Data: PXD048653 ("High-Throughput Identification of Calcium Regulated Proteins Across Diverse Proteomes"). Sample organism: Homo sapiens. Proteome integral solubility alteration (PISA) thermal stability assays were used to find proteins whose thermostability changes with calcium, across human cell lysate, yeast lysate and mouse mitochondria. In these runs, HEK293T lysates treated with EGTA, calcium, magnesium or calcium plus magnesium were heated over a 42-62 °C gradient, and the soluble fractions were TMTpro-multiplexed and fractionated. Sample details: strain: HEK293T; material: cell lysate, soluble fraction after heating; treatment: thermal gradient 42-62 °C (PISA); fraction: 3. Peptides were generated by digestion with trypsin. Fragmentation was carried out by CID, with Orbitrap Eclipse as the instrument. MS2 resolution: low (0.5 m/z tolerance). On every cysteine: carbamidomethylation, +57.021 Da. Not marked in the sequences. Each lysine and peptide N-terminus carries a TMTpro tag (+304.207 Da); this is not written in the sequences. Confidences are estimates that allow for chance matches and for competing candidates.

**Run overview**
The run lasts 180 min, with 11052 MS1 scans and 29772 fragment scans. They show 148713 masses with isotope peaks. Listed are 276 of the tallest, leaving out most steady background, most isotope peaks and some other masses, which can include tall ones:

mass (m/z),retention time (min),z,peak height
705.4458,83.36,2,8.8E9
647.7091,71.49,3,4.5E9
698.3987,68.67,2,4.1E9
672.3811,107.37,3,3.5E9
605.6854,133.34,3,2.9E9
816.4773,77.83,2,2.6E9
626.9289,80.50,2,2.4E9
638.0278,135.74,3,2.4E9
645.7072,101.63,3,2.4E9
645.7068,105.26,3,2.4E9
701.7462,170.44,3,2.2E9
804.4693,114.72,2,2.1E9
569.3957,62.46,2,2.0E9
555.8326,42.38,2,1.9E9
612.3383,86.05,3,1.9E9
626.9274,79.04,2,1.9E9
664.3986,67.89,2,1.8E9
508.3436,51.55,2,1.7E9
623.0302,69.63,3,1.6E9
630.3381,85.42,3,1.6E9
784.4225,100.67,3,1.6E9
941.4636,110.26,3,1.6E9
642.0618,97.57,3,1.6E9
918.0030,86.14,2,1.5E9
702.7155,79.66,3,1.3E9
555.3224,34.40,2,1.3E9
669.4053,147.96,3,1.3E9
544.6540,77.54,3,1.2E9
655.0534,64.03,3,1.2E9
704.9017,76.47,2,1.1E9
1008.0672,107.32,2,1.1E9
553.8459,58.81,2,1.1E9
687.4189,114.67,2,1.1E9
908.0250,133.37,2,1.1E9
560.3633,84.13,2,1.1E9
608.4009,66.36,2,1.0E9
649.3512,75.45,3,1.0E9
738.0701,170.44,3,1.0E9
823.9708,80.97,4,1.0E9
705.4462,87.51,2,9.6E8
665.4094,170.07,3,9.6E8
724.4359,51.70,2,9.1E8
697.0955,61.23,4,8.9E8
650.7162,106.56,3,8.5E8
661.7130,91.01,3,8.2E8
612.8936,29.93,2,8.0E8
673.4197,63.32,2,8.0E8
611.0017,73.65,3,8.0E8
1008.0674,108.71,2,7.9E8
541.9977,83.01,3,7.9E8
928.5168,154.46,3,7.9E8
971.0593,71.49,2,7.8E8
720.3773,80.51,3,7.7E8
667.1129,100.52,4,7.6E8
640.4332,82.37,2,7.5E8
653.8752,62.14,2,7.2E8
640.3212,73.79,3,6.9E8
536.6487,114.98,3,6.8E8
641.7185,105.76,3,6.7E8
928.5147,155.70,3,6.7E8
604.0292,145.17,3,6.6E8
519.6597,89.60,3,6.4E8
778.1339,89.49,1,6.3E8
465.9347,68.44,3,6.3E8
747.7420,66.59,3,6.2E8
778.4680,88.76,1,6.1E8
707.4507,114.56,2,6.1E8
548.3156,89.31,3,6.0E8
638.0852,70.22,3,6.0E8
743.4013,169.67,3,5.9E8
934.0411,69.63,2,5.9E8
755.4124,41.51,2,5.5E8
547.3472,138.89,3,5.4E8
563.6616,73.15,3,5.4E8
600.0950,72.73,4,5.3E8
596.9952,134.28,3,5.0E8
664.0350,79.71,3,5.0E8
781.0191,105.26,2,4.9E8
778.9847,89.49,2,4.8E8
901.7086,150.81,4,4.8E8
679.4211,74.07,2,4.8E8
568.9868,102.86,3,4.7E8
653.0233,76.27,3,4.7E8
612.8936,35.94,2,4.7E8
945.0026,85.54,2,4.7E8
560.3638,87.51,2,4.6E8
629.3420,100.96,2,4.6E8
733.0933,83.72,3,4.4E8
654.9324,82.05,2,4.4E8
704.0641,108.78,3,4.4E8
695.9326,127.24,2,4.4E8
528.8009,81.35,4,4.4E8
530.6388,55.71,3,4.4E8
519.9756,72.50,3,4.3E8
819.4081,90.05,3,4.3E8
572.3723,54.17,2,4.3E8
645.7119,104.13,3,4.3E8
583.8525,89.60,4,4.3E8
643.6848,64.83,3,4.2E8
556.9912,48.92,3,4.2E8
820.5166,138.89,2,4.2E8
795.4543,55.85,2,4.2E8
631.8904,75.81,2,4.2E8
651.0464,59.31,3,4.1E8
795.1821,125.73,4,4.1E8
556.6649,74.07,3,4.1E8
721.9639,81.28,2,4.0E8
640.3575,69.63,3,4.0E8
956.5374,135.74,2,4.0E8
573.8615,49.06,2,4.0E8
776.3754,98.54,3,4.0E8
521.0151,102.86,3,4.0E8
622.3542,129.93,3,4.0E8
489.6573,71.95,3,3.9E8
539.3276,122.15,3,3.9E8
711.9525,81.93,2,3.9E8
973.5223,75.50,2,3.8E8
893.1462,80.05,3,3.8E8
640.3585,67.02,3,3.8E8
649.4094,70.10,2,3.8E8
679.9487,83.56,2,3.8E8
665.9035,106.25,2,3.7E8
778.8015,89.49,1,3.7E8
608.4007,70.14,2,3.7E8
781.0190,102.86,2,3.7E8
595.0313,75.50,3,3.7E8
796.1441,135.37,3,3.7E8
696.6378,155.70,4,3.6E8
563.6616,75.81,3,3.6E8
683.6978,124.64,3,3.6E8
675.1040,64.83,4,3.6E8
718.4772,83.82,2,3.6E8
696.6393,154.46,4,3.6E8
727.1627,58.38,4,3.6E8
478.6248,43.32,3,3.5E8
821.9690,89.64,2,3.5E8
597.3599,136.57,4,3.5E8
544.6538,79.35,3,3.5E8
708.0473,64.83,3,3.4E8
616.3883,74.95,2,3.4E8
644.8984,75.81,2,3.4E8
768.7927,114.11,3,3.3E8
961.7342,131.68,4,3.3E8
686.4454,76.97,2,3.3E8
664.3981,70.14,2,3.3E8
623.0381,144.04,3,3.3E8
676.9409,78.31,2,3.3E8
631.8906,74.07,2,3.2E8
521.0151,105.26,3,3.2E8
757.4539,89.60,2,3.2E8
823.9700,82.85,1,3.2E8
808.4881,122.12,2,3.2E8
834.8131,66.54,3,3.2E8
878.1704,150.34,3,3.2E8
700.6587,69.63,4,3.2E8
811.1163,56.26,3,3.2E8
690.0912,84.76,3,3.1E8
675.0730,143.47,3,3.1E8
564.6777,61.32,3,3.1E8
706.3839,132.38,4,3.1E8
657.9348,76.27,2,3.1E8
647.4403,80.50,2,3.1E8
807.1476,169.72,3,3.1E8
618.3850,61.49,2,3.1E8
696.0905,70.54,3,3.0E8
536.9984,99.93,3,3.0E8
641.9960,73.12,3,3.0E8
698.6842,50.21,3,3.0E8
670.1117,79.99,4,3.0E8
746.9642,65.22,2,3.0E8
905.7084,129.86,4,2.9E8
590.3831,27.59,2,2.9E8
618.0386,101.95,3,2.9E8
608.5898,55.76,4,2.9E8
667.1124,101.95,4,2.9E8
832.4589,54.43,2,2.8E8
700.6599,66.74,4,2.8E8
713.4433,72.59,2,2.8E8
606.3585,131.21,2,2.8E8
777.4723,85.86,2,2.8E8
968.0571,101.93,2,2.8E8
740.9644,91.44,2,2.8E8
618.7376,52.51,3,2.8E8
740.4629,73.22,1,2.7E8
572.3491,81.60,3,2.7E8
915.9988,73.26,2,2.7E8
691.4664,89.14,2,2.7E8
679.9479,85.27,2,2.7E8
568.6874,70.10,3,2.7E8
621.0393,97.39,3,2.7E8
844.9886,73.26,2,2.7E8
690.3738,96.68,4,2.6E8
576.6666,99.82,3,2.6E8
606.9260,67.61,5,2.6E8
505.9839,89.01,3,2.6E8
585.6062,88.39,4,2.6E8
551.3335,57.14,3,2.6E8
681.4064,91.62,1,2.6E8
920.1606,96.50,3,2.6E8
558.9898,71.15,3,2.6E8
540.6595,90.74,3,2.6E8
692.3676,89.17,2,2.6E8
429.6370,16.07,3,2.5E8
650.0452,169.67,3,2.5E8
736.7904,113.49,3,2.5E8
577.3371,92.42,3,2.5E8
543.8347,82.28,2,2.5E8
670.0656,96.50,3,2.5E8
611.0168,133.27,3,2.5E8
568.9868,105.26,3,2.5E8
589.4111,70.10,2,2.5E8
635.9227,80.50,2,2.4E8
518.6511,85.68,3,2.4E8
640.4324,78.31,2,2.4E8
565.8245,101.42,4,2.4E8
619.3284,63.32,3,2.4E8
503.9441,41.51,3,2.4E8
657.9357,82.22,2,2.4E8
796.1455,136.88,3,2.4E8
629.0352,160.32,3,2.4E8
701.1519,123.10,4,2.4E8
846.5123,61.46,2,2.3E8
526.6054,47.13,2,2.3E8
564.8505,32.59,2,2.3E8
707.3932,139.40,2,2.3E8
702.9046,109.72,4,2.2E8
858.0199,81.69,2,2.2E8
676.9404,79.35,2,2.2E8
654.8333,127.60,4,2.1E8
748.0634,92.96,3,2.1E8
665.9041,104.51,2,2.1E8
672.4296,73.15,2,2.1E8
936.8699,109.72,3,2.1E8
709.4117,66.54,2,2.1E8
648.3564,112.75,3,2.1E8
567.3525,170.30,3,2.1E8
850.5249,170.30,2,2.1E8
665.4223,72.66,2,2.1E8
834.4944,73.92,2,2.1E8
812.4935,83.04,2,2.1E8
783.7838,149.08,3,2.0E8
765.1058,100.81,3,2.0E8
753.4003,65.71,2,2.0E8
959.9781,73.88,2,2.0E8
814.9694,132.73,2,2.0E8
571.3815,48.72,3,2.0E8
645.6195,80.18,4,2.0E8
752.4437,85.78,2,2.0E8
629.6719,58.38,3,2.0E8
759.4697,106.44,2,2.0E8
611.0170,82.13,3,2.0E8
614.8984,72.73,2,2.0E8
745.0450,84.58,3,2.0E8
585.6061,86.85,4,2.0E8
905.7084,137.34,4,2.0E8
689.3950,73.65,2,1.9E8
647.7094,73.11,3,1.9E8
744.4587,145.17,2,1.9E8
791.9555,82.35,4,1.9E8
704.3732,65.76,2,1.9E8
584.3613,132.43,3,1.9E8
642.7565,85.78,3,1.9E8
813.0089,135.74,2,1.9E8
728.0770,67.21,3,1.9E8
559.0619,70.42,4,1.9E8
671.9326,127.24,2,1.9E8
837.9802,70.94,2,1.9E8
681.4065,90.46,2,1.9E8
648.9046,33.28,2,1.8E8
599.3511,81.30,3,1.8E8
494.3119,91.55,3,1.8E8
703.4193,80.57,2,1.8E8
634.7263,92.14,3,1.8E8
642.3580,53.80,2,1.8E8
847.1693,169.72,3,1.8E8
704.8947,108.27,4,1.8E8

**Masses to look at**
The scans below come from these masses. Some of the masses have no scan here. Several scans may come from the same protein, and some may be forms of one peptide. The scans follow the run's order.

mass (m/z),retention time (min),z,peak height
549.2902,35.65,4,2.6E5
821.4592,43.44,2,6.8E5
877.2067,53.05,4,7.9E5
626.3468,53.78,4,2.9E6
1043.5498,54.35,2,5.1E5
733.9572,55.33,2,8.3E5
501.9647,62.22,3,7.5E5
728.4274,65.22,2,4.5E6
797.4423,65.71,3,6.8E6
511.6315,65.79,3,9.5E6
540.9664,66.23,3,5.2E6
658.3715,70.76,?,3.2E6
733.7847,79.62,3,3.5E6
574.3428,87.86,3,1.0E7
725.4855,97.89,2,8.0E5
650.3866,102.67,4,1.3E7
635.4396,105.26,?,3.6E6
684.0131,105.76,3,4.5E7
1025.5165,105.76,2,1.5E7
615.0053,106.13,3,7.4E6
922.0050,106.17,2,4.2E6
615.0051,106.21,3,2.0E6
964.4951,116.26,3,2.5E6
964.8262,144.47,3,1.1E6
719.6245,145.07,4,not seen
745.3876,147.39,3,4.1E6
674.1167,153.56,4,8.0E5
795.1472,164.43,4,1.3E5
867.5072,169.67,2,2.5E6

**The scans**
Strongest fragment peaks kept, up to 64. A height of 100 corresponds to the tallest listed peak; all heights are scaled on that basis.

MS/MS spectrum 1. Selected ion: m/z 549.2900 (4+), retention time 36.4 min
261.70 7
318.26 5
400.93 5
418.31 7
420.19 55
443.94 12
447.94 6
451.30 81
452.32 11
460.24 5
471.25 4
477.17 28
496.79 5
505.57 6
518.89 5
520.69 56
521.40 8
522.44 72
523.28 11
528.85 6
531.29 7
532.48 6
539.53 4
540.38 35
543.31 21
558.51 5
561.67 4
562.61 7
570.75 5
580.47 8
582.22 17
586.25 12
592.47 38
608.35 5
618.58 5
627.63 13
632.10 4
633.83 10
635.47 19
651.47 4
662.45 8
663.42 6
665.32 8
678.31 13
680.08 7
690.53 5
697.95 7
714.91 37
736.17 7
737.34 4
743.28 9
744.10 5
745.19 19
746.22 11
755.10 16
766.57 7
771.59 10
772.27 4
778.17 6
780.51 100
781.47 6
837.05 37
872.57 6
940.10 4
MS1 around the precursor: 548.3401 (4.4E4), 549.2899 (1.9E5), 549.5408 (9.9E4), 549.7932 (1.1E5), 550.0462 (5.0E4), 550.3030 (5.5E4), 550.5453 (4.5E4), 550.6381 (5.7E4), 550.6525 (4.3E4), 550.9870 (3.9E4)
Proposed sequence: DEHNEERDVMLAK, probability 99%
Fragment assignments: b10^2 at 780.51, y1 at 451.30, y2 at 522.44, b10^3 or b6-H2O^2 at 520.69, b1 at 420.19, y12^3 at 592.47, b9^2 at 714.91, b11^2 at 837.05, b9^3 at 477.17, y3 at 635.47, b12^3 at 582.22, y10^2 at 755.10, b8^3 at 443.94, y2 13C at 523.28, y1 13C at 452.32, b10-H2O^2 at 771.59, y8^2 at 633.83, b8^2 at 665.32, y4 at 766.57, y9^2 at 697.95, b2-H2O at 531.29, b12^2 at 872.57

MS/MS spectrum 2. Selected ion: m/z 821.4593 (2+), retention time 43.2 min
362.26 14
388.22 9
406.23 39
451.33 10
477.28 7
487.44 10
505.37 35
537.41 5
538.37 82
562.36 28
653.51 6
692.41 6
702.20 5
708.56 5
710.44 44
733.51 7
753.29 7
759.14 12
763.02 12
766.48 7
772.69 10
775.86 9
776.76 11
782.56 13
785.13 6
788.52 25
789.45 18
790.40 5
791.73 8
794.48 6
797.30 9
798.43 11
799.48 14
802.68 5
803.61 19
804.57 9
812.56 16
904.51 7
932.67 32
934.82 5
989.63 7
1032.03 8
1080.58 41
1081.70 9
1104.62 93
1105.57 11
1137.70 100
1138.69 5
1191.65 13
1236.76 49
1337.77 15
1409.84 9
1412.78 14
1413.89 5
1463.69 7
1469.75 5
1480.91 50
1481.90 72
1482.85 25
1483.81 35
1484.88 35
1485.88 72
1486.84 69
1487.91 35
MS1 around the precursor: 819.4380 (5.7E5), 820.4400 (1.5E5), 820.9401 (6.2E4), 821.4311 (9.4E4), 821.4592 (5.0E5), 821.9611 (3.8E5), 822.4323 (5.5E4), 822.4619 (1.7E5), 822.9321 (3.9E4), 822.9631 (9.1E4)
Proposed sequence: TVGPCLGDSK, probability 99%
Fragment assignments: y8 at 1137.70, b8 at 1104.62, y2 at 538.37, y9 at 1236.76, y4 at 710.44, y7 at 1080.58, b1 at 406.23, b2 at 505.37, b6 at 932.67, b3 at 562.36, p-H2O^2 at 812.56, b9 at 1191.65, b8 13C at 1105.57, b2-H2O at 487.44, y1 at 451.33, y7 13C at 1081.70, a2 at 477.28, a6 at 904.51, b7 at 989.63, y4-H2O at 692.41, y3 at 653.51, y8 13C at 1138.69

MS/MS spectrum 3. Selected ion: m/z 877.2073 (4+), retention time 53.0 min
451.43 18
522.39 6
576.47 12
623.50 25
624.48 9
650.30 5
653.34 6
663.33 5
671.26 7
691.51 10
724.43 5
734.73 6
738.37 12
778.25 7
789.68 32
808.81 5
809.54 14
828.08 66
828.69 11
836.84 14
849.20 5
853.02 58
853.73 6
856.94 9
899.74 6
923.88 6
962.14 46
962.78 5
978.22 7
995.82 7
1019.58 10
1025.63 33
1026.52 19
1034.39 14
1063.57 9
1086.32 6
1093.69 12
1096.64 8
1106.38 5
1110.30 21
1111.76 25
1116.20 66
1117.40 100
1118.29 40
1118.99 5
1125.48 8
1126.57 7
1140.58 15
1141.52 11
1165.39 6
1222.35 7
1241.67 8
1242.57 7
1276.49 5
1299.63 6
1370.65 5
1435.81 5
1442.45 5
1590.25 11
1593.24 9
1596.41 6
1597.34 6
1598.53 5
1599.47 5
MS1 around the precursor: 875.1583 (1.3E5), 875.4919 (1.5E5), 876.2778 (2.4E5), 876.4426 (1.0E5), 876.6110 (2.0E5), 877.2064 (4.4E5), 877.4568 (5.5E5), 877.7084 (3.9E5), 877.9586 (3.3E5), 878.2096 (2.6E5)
Proposed sequence: TGISEEAAIEENKRNDDSEADTAK, probability 99%
Fragment assignments: b15-H2O^2 at 1117.40, b17^3 at 828.08, b21^3 at 962.14, y7 at 1025.63, b16^3 at 789.68, y3 at 623.50, y7 13C at 1026.52, y1 at 451.43, y8 at 1140.58, y5 at 809.54, y23^3 at 1034.39, y4 at 738.37, b3 at 576.47, y8 13C at 1141.52, b23^3 at 1019.58, y13^3 at 691.51, y3 13C at 624.48, b8 at 1063.57, y16^2 at 1222.35, y2 at 522.39, b4 at 663.33, b21^2 at 1442.45

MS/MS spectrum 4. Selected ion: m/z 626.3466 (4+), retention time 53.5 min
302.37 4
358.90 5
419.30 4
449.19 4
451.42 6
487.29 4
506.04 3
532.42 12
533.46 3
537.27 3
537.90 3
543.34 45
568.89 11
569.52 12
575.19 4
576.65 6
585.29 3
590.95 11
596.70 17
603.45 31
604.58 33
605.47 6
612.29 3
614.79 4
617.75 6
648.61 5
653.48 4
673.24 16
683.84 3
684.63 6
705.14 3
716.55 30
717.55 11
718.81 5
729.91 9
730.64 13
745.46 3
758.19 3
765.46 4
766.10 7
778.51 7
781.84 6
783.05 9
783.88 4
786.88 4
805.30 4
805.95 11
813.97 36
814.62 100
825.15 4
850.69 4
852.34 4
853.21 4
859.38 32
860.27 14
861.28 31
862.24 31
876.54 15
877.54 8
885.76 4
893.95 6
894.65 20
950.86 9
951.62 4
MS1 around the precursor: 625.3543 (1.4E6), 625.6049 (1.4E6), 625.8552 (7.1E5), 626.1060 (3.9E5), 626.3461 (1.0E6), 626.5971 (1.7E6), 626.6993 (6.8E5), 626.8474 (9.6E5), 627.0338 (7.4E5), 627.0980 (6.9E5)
Proposed sequence: NLALCPANHAPLREQGAIPR, probability 99%
Fragment assignments: y15^3 at 543.34, y15^2 at 813.97, y11^2 at 604.58, b3 at 603.45, b4 at 716.55, y16^3 at 596.70, y12^2 at 673.24, b5 at 876.54, b2 at 532.42, y10^2 at 568.89, b4 13C at 717.55, y17^2 at 950.86, y13^2 at 729.91, b5 13C at 877.54, y14^2 at 765.46, b1 at 419.30, b2 13C at 533.46

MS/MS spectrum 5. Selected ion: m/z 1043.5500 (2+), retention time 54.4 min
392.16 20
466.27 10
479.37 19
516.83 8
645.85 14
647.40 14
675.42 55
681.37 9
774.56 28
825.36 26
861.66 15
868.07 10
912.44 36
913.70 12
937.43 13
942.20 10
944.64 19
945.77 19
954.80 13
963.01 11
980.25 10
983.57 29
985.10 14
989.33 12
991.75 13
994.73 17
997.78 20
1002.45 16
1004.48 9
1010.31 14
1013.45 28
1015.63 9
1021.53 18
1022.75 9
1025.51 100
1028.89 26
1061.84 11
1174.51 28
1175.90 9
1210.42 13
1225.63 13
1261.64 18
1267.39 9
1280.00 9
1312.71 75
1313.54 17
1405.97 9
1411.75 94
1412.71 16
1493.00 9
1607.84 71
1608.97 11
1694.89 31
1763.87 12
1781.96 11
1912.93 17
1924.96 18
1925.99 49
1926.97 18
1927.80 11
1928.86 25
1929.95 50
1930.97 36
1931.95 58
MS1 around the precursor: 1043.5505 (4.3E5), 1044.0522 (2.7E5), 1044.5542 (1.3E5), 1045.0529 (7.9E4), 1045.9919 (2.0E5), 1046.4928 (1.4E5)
Proposed sequence: SSPVVSTVLSGSSGSSSTR, probability 99%
Fragment assignments: y11 at 1025.51, y15 at 1411.75, y14 at 1312.71, y17 at 1607.84, b4 at 675.42, y10 at 912.44, y18 at 1694.89, b5 at 774.56, y9 at 825.36, b1 at 392.16, b2 at 479.37, b7-H2O at 944.64, b10 at 1261.64, y14 13C at 1313.54, y15 13C at 1412.71, b6 at 861.66, a4 at 647.40, y13 at 1225.63, y17 13C at 1608.97, y7 at 681.37

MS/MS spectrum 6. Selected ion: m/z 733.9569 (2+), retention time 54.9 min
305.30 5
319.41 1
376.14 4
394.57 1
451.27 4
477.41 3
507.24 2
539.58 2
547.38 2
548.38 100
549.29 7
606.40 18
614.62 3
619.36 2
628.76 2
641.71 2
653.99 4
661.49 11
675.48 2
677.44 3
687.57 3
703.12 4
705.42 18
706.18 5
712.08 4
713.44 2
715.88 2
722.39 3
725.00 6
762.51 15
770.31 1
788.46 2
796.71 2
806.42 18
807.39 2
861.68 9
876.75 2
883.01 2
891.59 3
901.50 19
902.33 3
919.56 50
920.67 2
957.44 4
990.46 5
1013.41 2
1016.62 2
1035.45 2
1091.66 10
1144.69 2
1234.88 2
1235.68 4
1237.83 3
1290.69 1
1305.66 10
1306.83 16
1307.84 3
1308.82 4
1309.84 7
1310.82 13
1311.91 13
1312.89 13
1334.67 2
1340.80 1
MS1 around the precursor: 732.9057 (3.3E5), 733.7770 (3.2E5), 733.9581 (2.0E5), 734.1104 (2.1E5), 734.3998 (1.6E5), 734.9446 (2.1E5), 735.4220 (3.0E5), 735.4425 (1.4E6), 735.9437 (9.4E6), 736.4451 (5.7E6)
Proposed sequence: ATEVTLPK, probability 99%
Fragment assignments: y2 at 548.38, b6 at 919.56, b6-H2O at 901.50, b3 at 606.40, b4 at 705.42, b5 at 806.42, y4 at 762.51, y3 at 661.49, y7 at 1091.66, y5 at 861.68, y2 13C at 549.29, p-H2O^2 at 725.00, y1 at 451.27, b1 at 376.14, a6 at 891.59, b6-H2O 13C at 902.33, b2 at 477.41, a4 at 677.44, b5-H2O at 788.46, b5 13C at 807.39, b7 at 1016.62, b6 13C at 920.67

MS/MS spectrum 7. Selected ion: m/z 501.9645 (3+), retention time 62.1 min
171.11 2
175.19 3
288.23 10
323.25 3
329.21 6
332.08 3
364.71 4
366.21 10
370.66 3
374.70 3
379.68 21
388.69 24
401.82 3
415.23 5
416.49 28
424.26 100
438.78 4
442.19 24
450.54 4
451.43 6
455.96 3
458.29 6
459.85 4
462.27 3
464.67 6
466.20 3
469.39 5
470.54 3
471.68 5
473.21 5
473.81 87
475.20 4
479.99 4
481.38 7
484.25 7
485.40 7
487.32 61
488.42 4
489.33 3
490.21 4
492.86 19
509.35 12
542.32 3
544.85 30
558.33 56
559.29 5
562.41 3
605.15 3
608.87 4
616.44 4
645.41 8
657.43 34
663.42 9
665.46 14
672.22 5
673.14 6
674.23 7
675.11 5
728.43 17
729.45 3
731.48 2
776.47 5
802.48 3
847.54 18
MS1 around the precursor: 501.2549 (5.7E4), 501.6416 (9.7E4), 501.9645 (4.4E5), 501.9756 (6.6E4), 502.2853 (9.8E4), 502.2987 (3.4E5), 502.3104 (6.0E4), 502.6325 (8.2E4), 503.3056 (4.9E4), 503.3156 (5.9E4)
Proposed sequence: PSSSLAVAAQLR, probability 99%
Fragment assignments: b6^2 at 424.26, b7^2 at 473.81, y4 at 487.32, y5 at 558.33, y6 at 657.43, b9^2 at 544.85, b6 at 847.54, y7 at 728.43, b11^2 at 665.46, b8^2 at 509.35, y2 at 288.23, b4 at 663.42, b4-H2O at 645.41, y6^2 at 329.21, b5 at 776.47, y5 13C at 559.29, y4 13C at 488.42, y7^2 at 364.71, b10^2 at 608.87, y1 at 175.19, y7 13C at 729.45

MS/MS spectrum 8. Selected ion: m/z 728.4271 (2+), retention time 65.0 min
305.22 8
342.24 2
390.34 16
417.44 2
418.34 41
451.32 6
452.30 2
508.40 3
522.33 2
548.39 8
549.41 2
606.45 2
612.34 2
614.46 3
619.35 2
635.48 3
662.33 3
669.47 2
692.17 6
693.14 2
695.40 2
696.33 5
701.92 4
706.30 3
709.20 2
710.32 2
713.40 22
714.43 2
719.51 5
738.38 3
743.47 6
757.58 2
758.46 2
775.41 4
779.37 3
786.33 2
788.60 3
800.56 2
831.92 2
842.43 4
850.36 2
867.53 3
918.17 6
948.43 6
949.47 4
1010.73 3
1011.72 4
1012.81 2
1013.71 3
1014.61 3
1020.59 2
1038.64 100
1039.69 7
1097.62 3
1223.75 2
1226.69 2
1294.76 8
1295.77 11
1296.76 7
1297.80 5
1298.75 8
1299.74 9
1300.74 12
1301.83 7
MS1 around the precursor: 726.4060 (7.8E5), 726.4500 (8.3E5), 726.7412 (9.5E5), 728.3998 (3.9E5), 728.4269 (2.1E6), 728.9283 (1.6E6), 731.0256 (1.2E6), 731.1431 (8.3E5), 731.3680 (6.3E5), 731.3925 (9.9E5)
Proposed sequence: IPVEGPLSPSR, probability 99%
Fragment assignments: y10 at 1038.64, b1 at 418.34, y7 at 713.40, a1 at 390.34, y10 13C at 1039.69, b4 at 743.47, p-H2O^2 at 719.51, y7-NH3 at 696.33, y8 at 842.43, b8 at 1097.62, b3 at 614.46, b7 at 1010.73, b5 at 800.56, y7 13C at 714.43, y7-H2O at 695.40, y10-H2O at 1020.59

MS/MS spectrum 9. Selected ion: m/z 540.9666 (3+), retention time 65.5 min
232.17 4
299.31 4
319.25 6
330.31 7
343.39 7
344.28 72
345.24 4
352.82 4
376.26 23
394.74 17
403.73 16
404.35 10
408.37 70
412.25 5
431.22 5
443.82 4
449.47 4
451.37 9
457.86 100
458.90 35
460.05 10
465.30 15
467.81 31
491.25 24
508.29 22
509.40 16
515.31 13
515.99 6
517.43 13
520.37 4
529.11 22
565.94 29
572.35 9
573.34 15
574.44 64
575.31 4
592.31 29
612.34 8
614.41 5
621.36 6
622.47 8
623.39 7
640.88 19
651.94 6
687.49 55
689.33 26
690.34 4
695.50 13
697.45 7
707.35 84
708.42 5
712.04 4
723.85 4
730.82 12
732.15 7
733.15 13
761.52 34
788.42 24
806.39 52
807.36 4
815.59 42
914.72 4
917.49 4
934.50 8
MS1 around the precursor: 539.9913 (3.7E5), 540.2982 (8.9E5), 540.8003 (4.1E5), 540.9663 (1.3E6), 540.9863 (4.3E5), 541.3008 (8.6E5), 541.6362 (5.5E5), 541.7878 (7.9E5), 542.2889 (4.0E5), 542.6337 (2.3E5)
Proposed sequence: VLGIQVDTDGSGR, probability 99%
Fragment assignments: b6^2 at 457.86, y7 at 707.35, b5^2 at 408.37, b3 at 574.44, b4 at 687.49, y8 at 806.39, b5 at 815.59, y9^2 at 467.81, b8^2 at 565.94, y6 at 592.31, y7-H2O at 689.33, y8-H2O at 788.42, y5 at 491.25, y4 at 376.26, y8-H2O^2 at 394.74, y8^2 at 403.73, b2 at 517.43, b7^2 or y10-H2O^2 at 515.31, b11^2 at 695.50, b1 at 404.35, y9 at 934.50, y3 at 319.25, b10^2 at 651.94, y7 13C at 708.42, b9-H2O^2 at 614.41, y8 13C at 807.36, y2 at 232.17, b6 at 914.72

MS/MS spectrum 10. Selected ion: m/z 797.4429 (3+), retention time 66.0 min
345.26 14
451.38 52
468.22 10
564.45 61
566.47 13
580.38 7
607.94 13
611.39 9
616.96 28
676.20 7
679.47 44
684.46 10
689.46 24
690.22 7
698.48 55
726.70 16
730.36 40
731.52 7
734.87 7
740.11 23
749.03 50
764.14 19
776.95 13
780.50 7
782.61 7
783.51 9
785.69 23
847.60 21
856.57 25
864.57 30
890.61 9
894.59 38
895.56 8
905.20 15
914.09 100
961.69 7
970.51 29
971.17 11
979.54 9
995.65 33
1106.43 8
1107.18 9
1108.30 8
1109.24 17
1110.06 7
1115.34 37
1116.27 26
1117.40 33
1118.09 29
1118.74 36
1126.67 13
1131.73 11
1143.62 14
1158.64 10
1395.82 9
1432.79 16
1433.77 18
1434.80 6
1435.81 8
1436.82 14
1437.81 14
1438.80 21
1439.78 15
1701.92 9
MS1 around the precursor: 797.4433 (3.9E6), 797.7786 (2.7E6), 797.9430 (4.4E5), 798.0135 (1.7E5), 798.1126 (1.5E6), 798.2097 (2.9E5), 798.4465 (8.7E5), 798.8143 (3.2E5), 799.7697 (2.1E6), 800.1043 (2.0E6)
Proposed sequence: RLDINTNTYTSQDLK, probability 99%
Fragment assignments: b13^2 at 914.09, y2 at 564.45, b9^2 at 698.48, y1 at 451.38, b10^2 at 749.03, y3 at 679.47, y5 at 894.59, y6 at 995.65, b14^2 at 970.51, b8^2 at 616.96, b12^2 at 856.57, b3 at 689.46, b10-H2O^2 at 740.11, b12-H2O^2 at 847.60, b13-H2O^2 at 905.20, b3^2 at 345.26, b7^2 at 566.47, b8-H2O^2 at 607.94, b7 at 1131.73, y7 at 1158.64, y12 at 1701.92, b11-H2O^2 at 783.51, b9 at 1395.82, y5 13C at 895.56, b14-H2O^2 at 961.69

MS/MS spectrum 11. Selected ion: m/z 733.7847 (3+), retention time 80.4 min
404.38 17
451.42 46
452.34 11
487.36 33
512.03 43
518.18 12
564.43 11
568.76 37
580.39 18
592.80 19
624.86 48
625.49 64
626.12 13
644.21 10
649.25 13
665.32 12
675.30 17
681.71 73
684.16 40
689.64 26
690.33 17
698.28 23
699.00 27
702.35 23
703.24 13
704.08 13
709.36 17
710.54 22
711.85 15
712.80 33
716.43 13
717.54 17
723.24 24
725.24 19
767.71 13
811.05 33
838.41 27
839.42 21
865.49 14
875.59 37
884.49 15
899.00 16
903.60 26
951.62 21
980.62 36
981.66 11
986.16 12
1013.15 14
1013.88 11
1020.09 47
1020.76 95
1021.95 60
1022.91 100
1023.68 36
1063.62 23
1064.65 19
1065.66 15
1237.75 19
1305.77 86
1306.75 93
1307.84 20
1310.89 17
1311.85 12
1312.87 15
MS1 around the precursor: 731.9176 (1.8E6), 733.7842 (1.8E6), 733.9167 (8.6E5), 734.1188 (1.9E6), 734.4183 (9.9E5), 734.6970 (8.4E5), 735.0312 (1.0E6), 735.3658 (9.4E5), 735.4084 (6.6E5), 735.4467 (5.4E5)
Proposed sequence: VKGEILLEEEK, probability 99%
Fragment assignments: b4 at 1022.91, y8 at 1306.75, b7^2 at 681.71, b6^2 at 624.86, y1 at 451.42, b4^2 at 512.03, b5^2 at 568.76, y4 at 838.41, y5 at 951.62, y8 13C at 1307.84, y2 at 580.39, b1 at 404.38, y3 at 709.36, y10^2 at 899.00, y1 13C at 452.34

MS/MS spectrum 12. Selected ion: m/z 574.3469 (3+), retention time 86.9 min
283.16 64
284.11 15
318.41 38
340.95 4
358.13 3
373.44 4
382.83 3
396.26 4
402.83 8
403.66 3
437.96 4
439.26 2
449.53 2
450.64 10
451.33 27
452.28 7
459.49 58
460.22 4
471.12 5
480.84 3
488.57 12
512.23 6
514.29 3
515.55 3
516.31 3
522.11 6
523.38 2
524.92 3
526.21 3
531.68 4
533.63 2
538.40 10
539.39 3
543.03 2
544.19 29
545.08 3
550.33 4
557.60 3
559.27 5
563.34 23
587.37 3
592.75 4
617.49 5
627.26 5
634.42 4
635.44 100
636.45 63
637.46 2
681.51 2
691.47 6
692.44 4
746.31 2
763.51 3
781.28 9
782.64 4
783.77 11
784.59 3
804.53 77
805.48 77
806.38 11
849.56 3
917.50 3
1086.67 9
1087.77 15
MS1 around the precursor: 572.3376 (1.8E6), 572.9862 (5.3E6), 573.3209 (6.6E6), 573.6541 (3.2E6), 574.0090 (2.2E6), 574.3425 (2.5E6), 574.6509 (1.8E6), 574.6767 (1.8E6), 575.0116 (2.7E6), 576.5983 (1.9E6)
Proposed sequence: LICLPGQPSK, probability 99%
Fragment assignments: y3 at 635.44, b4 at 804.53, y6^2 at 459.49, y3^2 at 318.41, b7^2 at 544.19, y1 at 451.33, y2 at 538.40, b7 at 1086.67, y1 13C at 452.28, b3 at 691.47, y3-H2O at 617.49, y6 at 917.50, y2 13C at 539.39, y4 at 763.51

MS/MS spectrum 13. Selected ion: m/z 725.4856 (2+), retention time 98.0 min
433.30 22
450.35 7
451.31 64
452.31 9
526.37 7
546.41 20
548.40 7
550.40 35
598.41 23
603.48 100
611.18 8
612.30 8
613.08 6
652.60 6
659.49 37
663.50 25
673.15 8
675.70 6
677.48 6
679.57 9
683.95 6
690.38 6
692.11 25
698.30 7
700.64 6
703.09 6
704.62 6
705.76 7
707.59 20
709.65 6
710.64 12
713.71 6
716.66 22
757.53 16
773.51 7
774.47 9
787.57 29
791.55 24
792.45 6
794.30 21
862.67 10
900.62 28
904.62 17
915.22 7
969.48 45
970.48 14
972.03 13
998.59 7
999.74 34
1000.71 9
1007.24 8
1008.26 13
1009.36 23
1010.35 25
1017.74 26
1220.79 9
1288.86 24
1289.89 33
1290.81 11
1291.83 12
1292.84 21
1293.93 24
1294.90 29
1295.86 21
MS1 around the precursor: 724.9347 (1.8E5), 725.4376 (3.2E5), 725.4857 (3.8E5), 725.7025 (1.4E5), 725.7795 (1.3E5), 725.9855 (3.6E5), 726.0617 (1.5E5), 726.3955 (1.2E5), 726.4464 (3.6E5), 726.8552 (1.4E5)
Proposed sequence: QLLQIVK, probability 90%
Fragment assignments: y1 at 451.31, b3 at 659.49, y2 at 550.40, b6 at 999.74, b4 at 787.57, b5 at 900.62, y6 at 1017.74, y3 at 663.50, y4 at 791.55, b1 at 433.30, p-H2O^2 at 716.66, b2 at 546.41, y5 at 904.62, y1 13C at 452.31, y4-H2O at 773.51, y4 13C at 792.45

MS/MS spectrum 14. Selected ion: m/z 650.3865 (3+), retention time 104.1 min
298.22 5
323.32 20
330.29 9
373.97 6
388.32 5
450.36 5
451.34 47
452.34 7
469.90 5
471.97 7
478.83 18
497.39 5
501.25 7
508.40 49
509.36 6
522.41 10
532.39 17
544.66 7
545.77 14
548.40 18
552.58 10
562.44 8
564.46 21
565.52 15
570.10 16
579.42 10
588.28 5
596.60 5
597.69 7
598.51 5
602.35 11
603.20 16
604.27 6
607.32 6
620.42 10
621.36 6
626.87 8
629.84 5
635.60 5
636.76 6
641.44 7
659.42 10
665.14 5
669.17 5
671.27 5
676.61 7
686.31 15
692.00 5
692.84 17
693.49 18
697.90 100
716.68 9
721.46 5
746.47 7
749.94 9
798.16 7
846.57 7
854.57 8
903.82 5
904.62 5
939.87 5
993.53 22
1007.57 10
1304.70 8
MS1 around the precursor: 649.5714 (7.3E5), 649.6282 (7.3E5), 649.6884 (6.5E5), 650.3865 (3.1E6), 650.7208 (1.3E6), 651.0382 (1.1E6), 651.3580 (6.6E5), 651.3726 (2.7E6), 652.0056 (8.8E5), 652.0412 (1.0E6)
Proposed sequence: no reliable match

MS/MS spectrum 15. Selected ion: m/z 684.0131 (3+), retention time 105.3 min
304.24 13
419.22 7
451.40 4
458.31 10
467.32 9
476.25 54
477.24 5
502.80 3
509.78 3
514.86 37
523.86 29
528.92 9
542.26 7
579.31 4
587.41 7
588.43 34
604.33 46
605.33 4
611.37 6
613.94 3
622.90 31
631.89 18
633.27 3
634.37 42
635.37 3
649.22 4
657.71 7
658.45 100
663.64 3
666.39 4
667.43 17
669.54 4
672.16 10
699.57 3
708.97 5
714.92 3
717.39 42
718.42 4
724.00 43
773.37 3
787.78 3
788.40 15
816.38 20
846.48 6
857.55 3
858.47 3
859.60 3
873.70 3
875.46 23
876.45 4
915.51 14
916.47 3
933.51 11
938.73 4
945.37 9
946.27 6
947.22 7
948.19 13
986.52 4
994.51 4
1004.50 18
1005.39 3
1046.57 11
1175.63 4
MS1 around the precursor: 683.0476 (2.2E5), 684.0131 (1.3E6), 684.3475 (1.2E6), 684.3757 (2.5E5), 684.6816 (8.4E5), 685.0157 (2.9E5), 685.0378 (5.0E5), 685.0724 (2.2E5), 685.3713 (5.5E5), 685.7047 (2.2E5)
Proposed sequence: SELPDSIESALQGDER, probability 99%
Fragment assignments: b10-H2O^2 at 658.45, y4 at 476.25, y5 at 604.33, b11^2 at 724.00, y6 at 717.39, b3 at 634.37, b8^2 at 588.43, b9-H2O^2 at 622.90, b7^2 at 523.86, y8 at 875.46, b13^2 at 816.38, b9^2 at 631.89, y9 at 1004.50, b10^2 at 667.43, y7 at 788.40, b6-H2O at 915.51, y2 at 304.24, b7 at 1046.57, b6 at 933.51, y4-H2O or b6-H2O^2 at 458.31, b6^2 at 467.32, y3 at 419.22, b5 at 846.48, y4 13C at 477.24, y13^2 at 708.97, b8-H2O^2 at 579.31, y6 13C at 718.42, y5 13C at 605.33, y9-H2O at 986.52, y8 13C at 876.45, b8 at 1175.63, y9^2 at 502.80, b3 13C at 635.37, b6-H2O 13C at 916.47, b11-H2O^2 at 714.92, y9 13C at 1005.39

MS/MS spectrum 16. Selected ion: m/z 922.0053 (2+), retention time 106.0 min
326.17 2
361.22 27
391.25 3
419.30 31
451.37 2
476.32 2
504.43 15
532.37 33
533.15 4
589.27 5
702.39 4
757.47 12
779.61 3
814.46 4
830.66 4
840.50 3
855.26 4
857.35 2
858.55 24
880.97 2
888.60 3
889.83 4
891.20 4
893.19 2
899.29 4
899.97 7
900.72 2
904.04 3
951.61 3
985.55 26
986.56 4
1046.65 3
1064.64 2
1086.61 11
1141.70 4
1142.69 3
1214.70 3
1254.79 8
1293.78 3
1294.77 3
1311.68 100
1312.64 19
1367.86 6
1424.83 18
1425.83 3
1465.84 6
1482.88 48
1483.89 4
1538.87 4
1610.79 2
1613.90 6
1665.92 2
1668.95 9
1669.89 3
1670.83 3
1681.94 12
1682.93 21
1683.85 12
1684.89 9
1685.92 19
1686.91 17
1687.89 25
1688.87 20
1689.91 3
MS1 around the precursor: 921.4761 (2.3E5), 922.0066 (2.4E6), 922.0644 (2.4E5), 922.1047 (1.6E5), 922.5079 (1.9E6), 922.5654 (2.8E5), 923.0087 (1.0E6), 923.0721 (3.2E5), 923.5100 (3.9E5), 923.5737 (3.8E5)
Proposed sequence: NLPQTPWIIDGER, probability 99%
Fragment assignments: y11 at 1311.68, b10 at 1482.88, b2 at 532.37, b1 at 419.30, y3 at 361.22, y8 at 985.55, b5 at 858.55, y11 13C at 1312.64, y12 at 1424.83, a2 at 504.43, b4 at 757.47, y9 at 1086.61, b12 at 1668.95, b8 at 1254.79, b10-NH3 at 1465.84, b9 at 1367.86, y5 at 589.27, b7 at 1141.70, y6 at 702.39, b10 13C at 1483.89, a5 at 830.66, y8 13C at 986.56, b12 13C at 1669.89, a1 at 391.25, b5-H2O at 840.50, y12 13C at 1425.83, y11-H2O at 1293.78, y10 at 1214.70, b7 13C at 1142.69, y7 at 888.60, y4 at 476.32

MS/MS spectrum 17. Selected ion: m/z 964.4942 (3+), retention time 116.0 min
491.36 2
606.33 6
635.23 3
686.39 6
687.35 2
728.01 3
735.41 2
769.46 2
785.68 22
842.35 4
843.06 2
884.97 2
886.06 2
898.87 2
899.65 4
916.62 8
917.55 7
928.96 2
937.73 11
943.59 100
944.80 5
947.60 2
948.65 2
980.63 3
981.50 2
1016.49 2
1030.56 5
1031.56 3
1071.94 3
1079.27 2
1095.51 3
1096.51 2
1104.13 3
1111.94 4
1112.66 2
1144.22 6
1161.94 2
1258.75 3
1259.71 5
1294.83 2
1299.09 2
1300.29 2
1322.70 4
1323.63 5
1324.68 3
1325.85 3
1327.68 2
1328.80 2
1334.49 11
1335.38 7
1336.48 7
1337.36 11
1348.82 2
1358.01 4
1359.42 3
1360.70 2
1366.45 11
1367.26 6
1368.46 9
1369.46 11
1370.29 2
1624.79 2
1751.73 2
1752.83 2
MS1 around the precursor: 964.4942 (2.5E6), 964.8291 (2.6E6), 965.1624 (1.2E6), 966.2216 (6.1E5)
Proposed sequence: WDETKGEDNIDFM(ox)PTILSR, probability 90%
Fragment assignments: b8^2 at 785.68, y6 at 686.39, b2 at 606.33, y11 at 1322.70, b9^2 at 842.35, y8 at 980.63, b6 at 1325.85, b7^2 at 728.01, b18^2 at 1359.42, y9 at 1095.51, y6 13C at 687.35, y16^2 at 1079.27, y8 13C at 981.50, y9 13C at 1096.51, b3 at 735.41

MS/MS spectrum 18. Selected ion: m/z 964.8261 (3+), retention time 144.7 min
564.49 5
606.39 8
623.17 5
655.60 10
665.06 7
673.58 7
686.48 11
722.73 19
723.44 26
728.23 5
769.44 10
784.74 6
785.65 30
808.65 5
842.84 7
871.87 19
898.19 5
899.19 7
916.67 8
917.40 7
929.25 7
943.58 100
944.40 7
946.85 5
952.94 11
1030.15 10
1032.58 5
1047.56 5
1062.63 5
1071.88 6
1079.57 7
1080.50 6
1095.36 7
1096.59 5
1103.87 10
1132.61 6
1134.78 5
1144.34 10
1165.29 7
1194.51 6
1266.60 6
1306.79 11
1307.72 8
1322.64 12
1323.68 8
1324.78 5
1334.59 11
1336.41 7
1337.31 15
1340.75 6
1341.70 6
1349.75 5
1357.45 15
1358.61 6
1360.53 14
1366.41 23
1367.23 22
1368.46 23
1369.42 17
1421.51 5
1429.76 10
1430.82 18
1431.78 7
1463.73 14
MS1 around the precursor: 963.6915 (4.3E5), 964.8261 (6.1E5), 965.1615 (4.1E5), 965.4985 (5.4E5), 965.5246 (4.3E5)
Against scan 17, the neutral mass is about 1.00 Da heavier. Shared peaks include scan 17's b2, b8^2, b9^2, y6 and y16^2.
Proposed sequence: WDETKGEDN(deam)IDFM(ox)PTILSR, probability 75%; or WDETKGEDNIDFM(ox)PTILSR via the M+1 peak, probability 10%; or another sequence or form, probability 15%
Deamidation and a 13C precursor both add about 1 Da.
Fragment assignments under the best match: b8^2 at 785.65, y6 at 686.48, y17^2 at 1144.34, b13^2 at 1103.87, b2 at 606.39, b9^2 at 842.84, y16^2 at 1079.57

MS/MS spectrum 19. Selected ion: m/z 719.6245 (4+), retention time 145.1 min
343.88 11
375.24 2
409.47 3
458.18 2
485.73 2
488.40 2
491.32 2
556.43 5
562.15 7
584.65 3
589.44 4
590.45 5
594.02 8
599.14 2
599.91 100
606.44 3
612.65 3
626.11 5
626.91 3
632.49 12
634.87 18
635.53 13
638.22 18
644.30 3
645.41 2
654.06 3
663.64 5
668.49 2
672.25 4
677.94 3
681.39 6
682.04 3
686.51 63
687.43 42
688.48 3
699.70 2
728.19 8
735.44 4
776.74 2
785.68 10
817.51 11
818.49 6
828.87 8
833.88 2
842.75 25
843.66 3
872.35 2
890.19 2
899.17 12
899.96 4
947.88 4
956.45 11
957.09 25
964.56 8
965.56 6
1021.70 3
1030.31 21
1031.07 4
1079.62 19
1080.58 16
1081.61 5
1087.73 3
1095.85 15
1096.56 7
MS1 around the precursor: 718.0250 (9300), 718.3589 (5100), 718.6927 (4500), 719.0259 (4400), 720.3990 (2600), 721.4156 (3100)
Compared with scan 17, the neutral mass is about 15.99 Da lighter. The peaks in common include that scan's b2, b3, b7^2, b8^2, b9^2 and y6. Shifted by that mass: scan 17's y8 to 964.56, y9 to 1079.62.
Proposed sequence: WDETKGEDNIDFMPTILSR, probability 99%
Fragment assignments: y6 at 686.51, b9^2 at 842.75, b12^2 at 1030.31, y9 at 1079.62, b5^2 at 634.87, y9 13C at 1080.58, b13^2 at 1095.85, b10^2 at 899.17, b11^2 at 956.45, y6^2 at 343.88, y7 at 817.51, b8^2 at 785.68, b7^2 at 728.19, y8 at 964.56, y5 at 589.44, b3 at 735.44, y11^2 at 654.06, b2 at 606.44, y3 at 375.24, y4 at 488.40, y6-H2O at 668.49, b1 at 491.32

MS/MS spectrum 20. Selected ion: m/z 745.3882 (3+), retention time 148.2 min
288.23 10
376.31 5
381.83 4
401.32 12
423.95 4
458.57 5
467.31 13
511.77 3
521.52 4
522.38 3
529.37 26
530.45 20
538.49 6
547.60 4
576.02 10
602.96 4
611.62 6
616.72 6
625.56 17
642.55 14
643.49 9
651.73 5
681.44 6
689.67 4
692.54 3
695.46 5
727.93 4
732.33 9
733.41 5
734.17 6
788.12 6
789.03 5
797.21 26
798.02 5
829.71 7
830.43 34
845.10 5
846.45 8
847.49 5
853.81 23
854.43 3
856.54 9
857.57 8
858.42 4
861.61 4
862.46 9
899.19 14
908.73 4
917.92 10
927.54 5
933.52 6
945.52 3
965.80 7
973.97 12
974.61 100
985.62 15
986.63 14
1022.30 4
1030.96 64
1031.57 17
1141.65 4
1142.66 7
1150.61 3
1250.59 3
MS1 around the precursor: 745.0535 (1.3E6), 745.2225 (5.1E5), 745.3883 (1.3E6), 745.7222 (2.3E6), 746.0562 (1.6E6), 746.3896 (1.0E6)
Proposed sequence: AGNGQNSCGVEDVLQLLR, probability 99%
Fragment assignments: b17^2 at 1030.96, b13^2 at 797.21, y4 at 529.37, b14^2 at 853.81, b10^2 at 625.56, y8 at 985.62, y5 at 642.55, b7^2 at 467.31, y3 at 401.32, b16^2 at 973.97, b15^2 at 917.92, b9^2 at 576.02, y2 at 288.23, b5 at 732.33, y7 at 856.54, b6 at 846.45, b7 at 933.52, b5 13C at 733.41, b1 at 376.31, b6 13C at 847.49, y10 at 1141.65, b9 at 1150.61

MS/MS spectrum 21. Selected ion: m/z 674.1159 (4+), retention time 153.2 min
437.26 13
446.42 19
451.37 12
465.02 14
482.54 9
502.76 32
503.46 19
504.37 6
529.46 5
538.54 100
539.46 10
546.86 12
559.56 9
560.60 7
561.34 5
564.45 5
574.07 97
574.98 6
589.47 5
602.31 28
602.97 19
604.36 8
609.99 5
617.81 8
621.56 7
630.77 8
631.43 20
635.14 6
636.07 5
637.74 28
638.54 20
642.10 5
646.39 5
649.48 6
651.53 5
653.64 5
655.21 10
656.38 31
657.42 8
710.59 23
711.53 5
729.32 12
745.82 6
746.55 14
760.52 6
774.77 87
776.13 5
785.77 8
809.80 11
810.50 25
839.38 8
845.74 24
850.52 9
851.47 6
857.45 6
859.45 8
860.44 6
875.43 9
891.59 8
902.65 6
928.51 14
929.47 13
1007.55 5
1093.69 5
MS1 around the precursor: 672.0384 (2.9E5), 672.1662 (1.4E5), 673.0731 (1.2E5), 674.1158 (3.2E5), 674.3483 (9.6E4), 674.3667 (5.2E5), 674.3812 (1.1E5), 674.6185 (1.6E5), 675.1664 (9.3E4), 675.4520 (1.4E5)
Proposed sequence: LSVSSLLAAGAPMSSSASVPNLSSR, probability 90%
Fragment assignments: b8^2 at 538.54, b9^2 at 574.07, y16^2 at 774.77, b7^2 at 502.76, y6-NH3 at 656.38, y18^2 at 845.74, y14^2 at 710.59, y17^2 at 809.80, y8 at 859.45, y6-NH3 13C at 657.42, b6 at 891.59, b3 at 604.36, y15^2 at 745.82, y8 13C at 860.44, b5-H2O at 760.52

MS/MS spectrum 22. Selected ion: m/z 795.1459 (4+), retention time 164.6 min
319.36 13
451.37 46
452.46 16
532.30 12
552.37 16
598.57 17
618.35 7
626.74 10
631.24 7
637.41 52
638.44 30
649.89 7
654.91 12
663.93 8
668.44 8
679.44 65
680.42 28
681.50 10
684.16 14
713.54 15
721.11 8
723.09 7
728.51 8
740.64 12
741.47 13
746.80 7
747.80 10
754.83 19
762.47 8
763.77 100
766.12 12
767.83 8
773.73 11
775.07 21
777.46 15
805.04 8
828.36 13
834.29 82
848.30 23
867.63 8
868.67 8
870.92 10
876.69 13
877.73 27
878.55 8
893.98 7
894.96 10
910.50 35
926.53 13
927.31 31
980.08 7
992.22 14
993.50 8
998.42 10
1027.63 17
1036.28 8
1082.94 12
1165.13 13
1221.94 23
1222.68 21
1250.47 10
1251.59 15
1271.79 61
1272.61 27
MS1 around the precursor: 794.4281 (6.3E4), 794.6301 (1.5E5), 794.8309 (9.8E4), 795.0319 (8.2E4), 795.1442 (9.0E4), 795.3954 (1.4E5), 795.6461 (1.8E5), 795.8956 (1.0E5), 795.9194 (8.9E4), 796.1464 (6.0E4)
Proposed sequence: NLFPCGDSMVCIIDDREDVWK, probability 99%
Fragment assignments: b3 at 679.44, y2 at 637.41, y1 at 451.37, b3 13C at 680.42, b18^2 at 1221.94, y1 13C at 452.46, b10^2 at 713.54, y7 at 1251.59, y8^2 at 684.16, y13^2 at 992.22, y12^2 at 926.53, y2^2 at 319.36, y9^2 at 740.64, b2 at 532.30, y18^2 at 1250.47, b6 at 993.50, b9^2 at 663.93, y12^3 at 618.35

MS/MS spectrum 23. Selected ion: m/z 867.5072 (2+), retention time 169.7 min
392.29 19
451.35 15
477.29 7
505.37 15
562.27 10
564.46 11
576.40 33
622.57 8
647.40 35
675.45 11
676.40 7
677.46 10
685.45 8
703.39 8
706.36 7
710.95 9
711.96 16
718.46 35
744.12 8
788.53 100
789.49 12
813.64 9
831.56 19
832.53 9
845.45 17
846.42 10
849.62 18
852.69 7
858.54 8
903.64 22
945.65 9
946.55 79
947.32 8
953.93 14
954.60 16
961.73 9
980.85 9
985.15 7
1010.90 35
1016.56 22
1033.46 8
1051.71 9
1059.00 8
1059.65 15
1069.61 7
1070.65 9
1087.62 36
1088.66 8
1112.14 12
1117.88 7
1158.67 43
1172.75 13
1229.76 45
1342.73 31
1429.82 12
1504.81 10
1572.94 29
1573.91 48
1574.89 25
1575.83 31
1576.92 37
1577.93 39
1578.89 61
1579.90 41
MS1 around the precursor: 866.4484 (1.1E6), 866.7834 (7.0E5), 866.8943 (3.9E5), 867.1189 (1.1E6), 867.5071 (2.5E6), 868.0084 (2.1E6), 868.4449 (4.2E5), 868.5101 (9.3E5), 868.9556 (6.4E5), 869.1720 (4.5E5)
Proposed sequence: SLAAALDILNTATR, probability 99%
Fragment assignments: y7 at 788.53, b7 at 946.55, y12 at 1229.76, y11 at 1158.67, y10 at 1087.62, b4 at 647.40, b5 at 718.46, b3 at 576.40, y13 at 1342.73, y8 at 903.64, y9 at 1016.56, b1 at 392.29, b6 at 831.56, b2 at 505.37, b8 at 1059.65, b9 at 1172.75, y7 13C at 789.49, y6 at 675.45, y5 at 562.27, y10-NH3 at 1070.65, b6 13C at 832.53, b6-H2O at 813.64, p-H2O^2 at 858.54, y10 13C at 1088.66, y10-H2O at 1069.61, a2 at 477.29

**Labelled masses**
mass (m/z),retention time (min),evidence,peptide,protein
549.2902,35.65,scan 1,DEHNEERDVMLAK,MCM5
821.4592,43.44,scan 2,TVGPCLGDSK,RIF1
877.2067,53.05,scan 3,TGISEEAAIEENKRNDDSEADTAK,RIF1
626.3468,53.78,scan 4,NLALCPANHAPLREQGAIPR,CTNNB1
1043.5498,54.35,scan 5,SSPVVSTVLSGSSGSSSTR,SEC24B
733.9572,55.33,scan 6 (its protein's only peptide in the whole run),ATEVTLPK,DONSON (rests on one peptide)
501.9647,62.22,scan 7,PSSSLAVAAQLR,FBXO30
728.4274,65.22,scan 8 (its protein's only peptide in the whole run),IPVEGPLSPSR,BCL9 (rests on one peptide)
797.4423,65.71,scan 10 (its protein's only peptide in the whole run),RLDINTNTYTSQDLK,SIL1 (rests on one peptide)
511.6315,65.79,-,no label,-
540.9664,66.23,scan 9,VLGIQVDTDGSGR,MCM5
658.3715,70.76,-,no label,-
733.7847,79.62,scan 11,VKGEILLEEEK,RIF1
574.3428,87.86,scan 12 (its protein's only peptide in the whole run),LICLPGQPSK,BBS9 (rests on one peptide)
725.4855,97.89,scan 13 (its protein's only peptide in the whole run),QLLQIVK,ZYG11B (rests on one peptide)
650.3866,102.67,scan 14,no label,-
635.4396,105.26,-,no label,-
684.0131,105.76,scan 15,SELPDSIESALQGDER,HECTD1
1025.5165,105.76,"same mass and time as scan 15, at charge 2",SELPDSIESALQGDER,HECTD1
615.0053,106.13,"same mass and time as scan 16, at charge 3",NLPQTPWIIDGER,PUS10
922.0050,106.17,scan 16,NLPQTPWIIDGER,PUS10
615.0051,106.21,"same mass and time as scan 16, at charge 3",NLPQTPWIIDGER,PUS10
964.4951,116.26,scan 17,WDETKGEDNIDFM(ox)PTILSR,MCM5
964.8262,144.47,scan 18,WDETKGEDN(deam)IDFM(ox)PTILSR (uncertain),MCM5
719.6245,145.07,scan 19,WDETKGEDNIDFMPTILSR,MCM5
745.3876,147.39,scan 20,AGNGQNSCGVEDVLQLLR,HECTD1
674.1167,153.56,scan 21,LSVSSLLAAGAPMSSSASVPNLSSR,HECTD1
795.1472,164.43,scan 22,NLFPCGDSMVCIIDDREDVWK,CTDP1
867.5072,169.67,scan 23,SLAAALDILNTATR,FBXO30

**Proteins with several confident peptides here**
- Scans 1, 9, 17, 18 and 19: 3 peptides of DNA replication licensing factor MCM5 (MCM5, P33992). These scans cover residues 296-308, 495-513 and 522-534 of its 734 residues.
- Scans 2, 3 and 11: 3 peptides of Telomere-associated protein RIF1 (RIF1, Q5UIP0). These scans cover residues 1035-1045, 1861-1870 and 1935-1958 of its 2472 residues.
- Scans 7 and 23: 2 peptides of F-box only protein 30 (FBXO30, Q8TB52). These scans cover residues 192-205 and 327-338 of its 745 residues.
- Scans 15, 20 and 21: 3 peptides of E3 ubiquitin-protein ligase HECTD1 (HECTD1, Q9ULT8). These scans cover residues 300-315, 1516-1540 and 1988-2005 of its 2610 residues.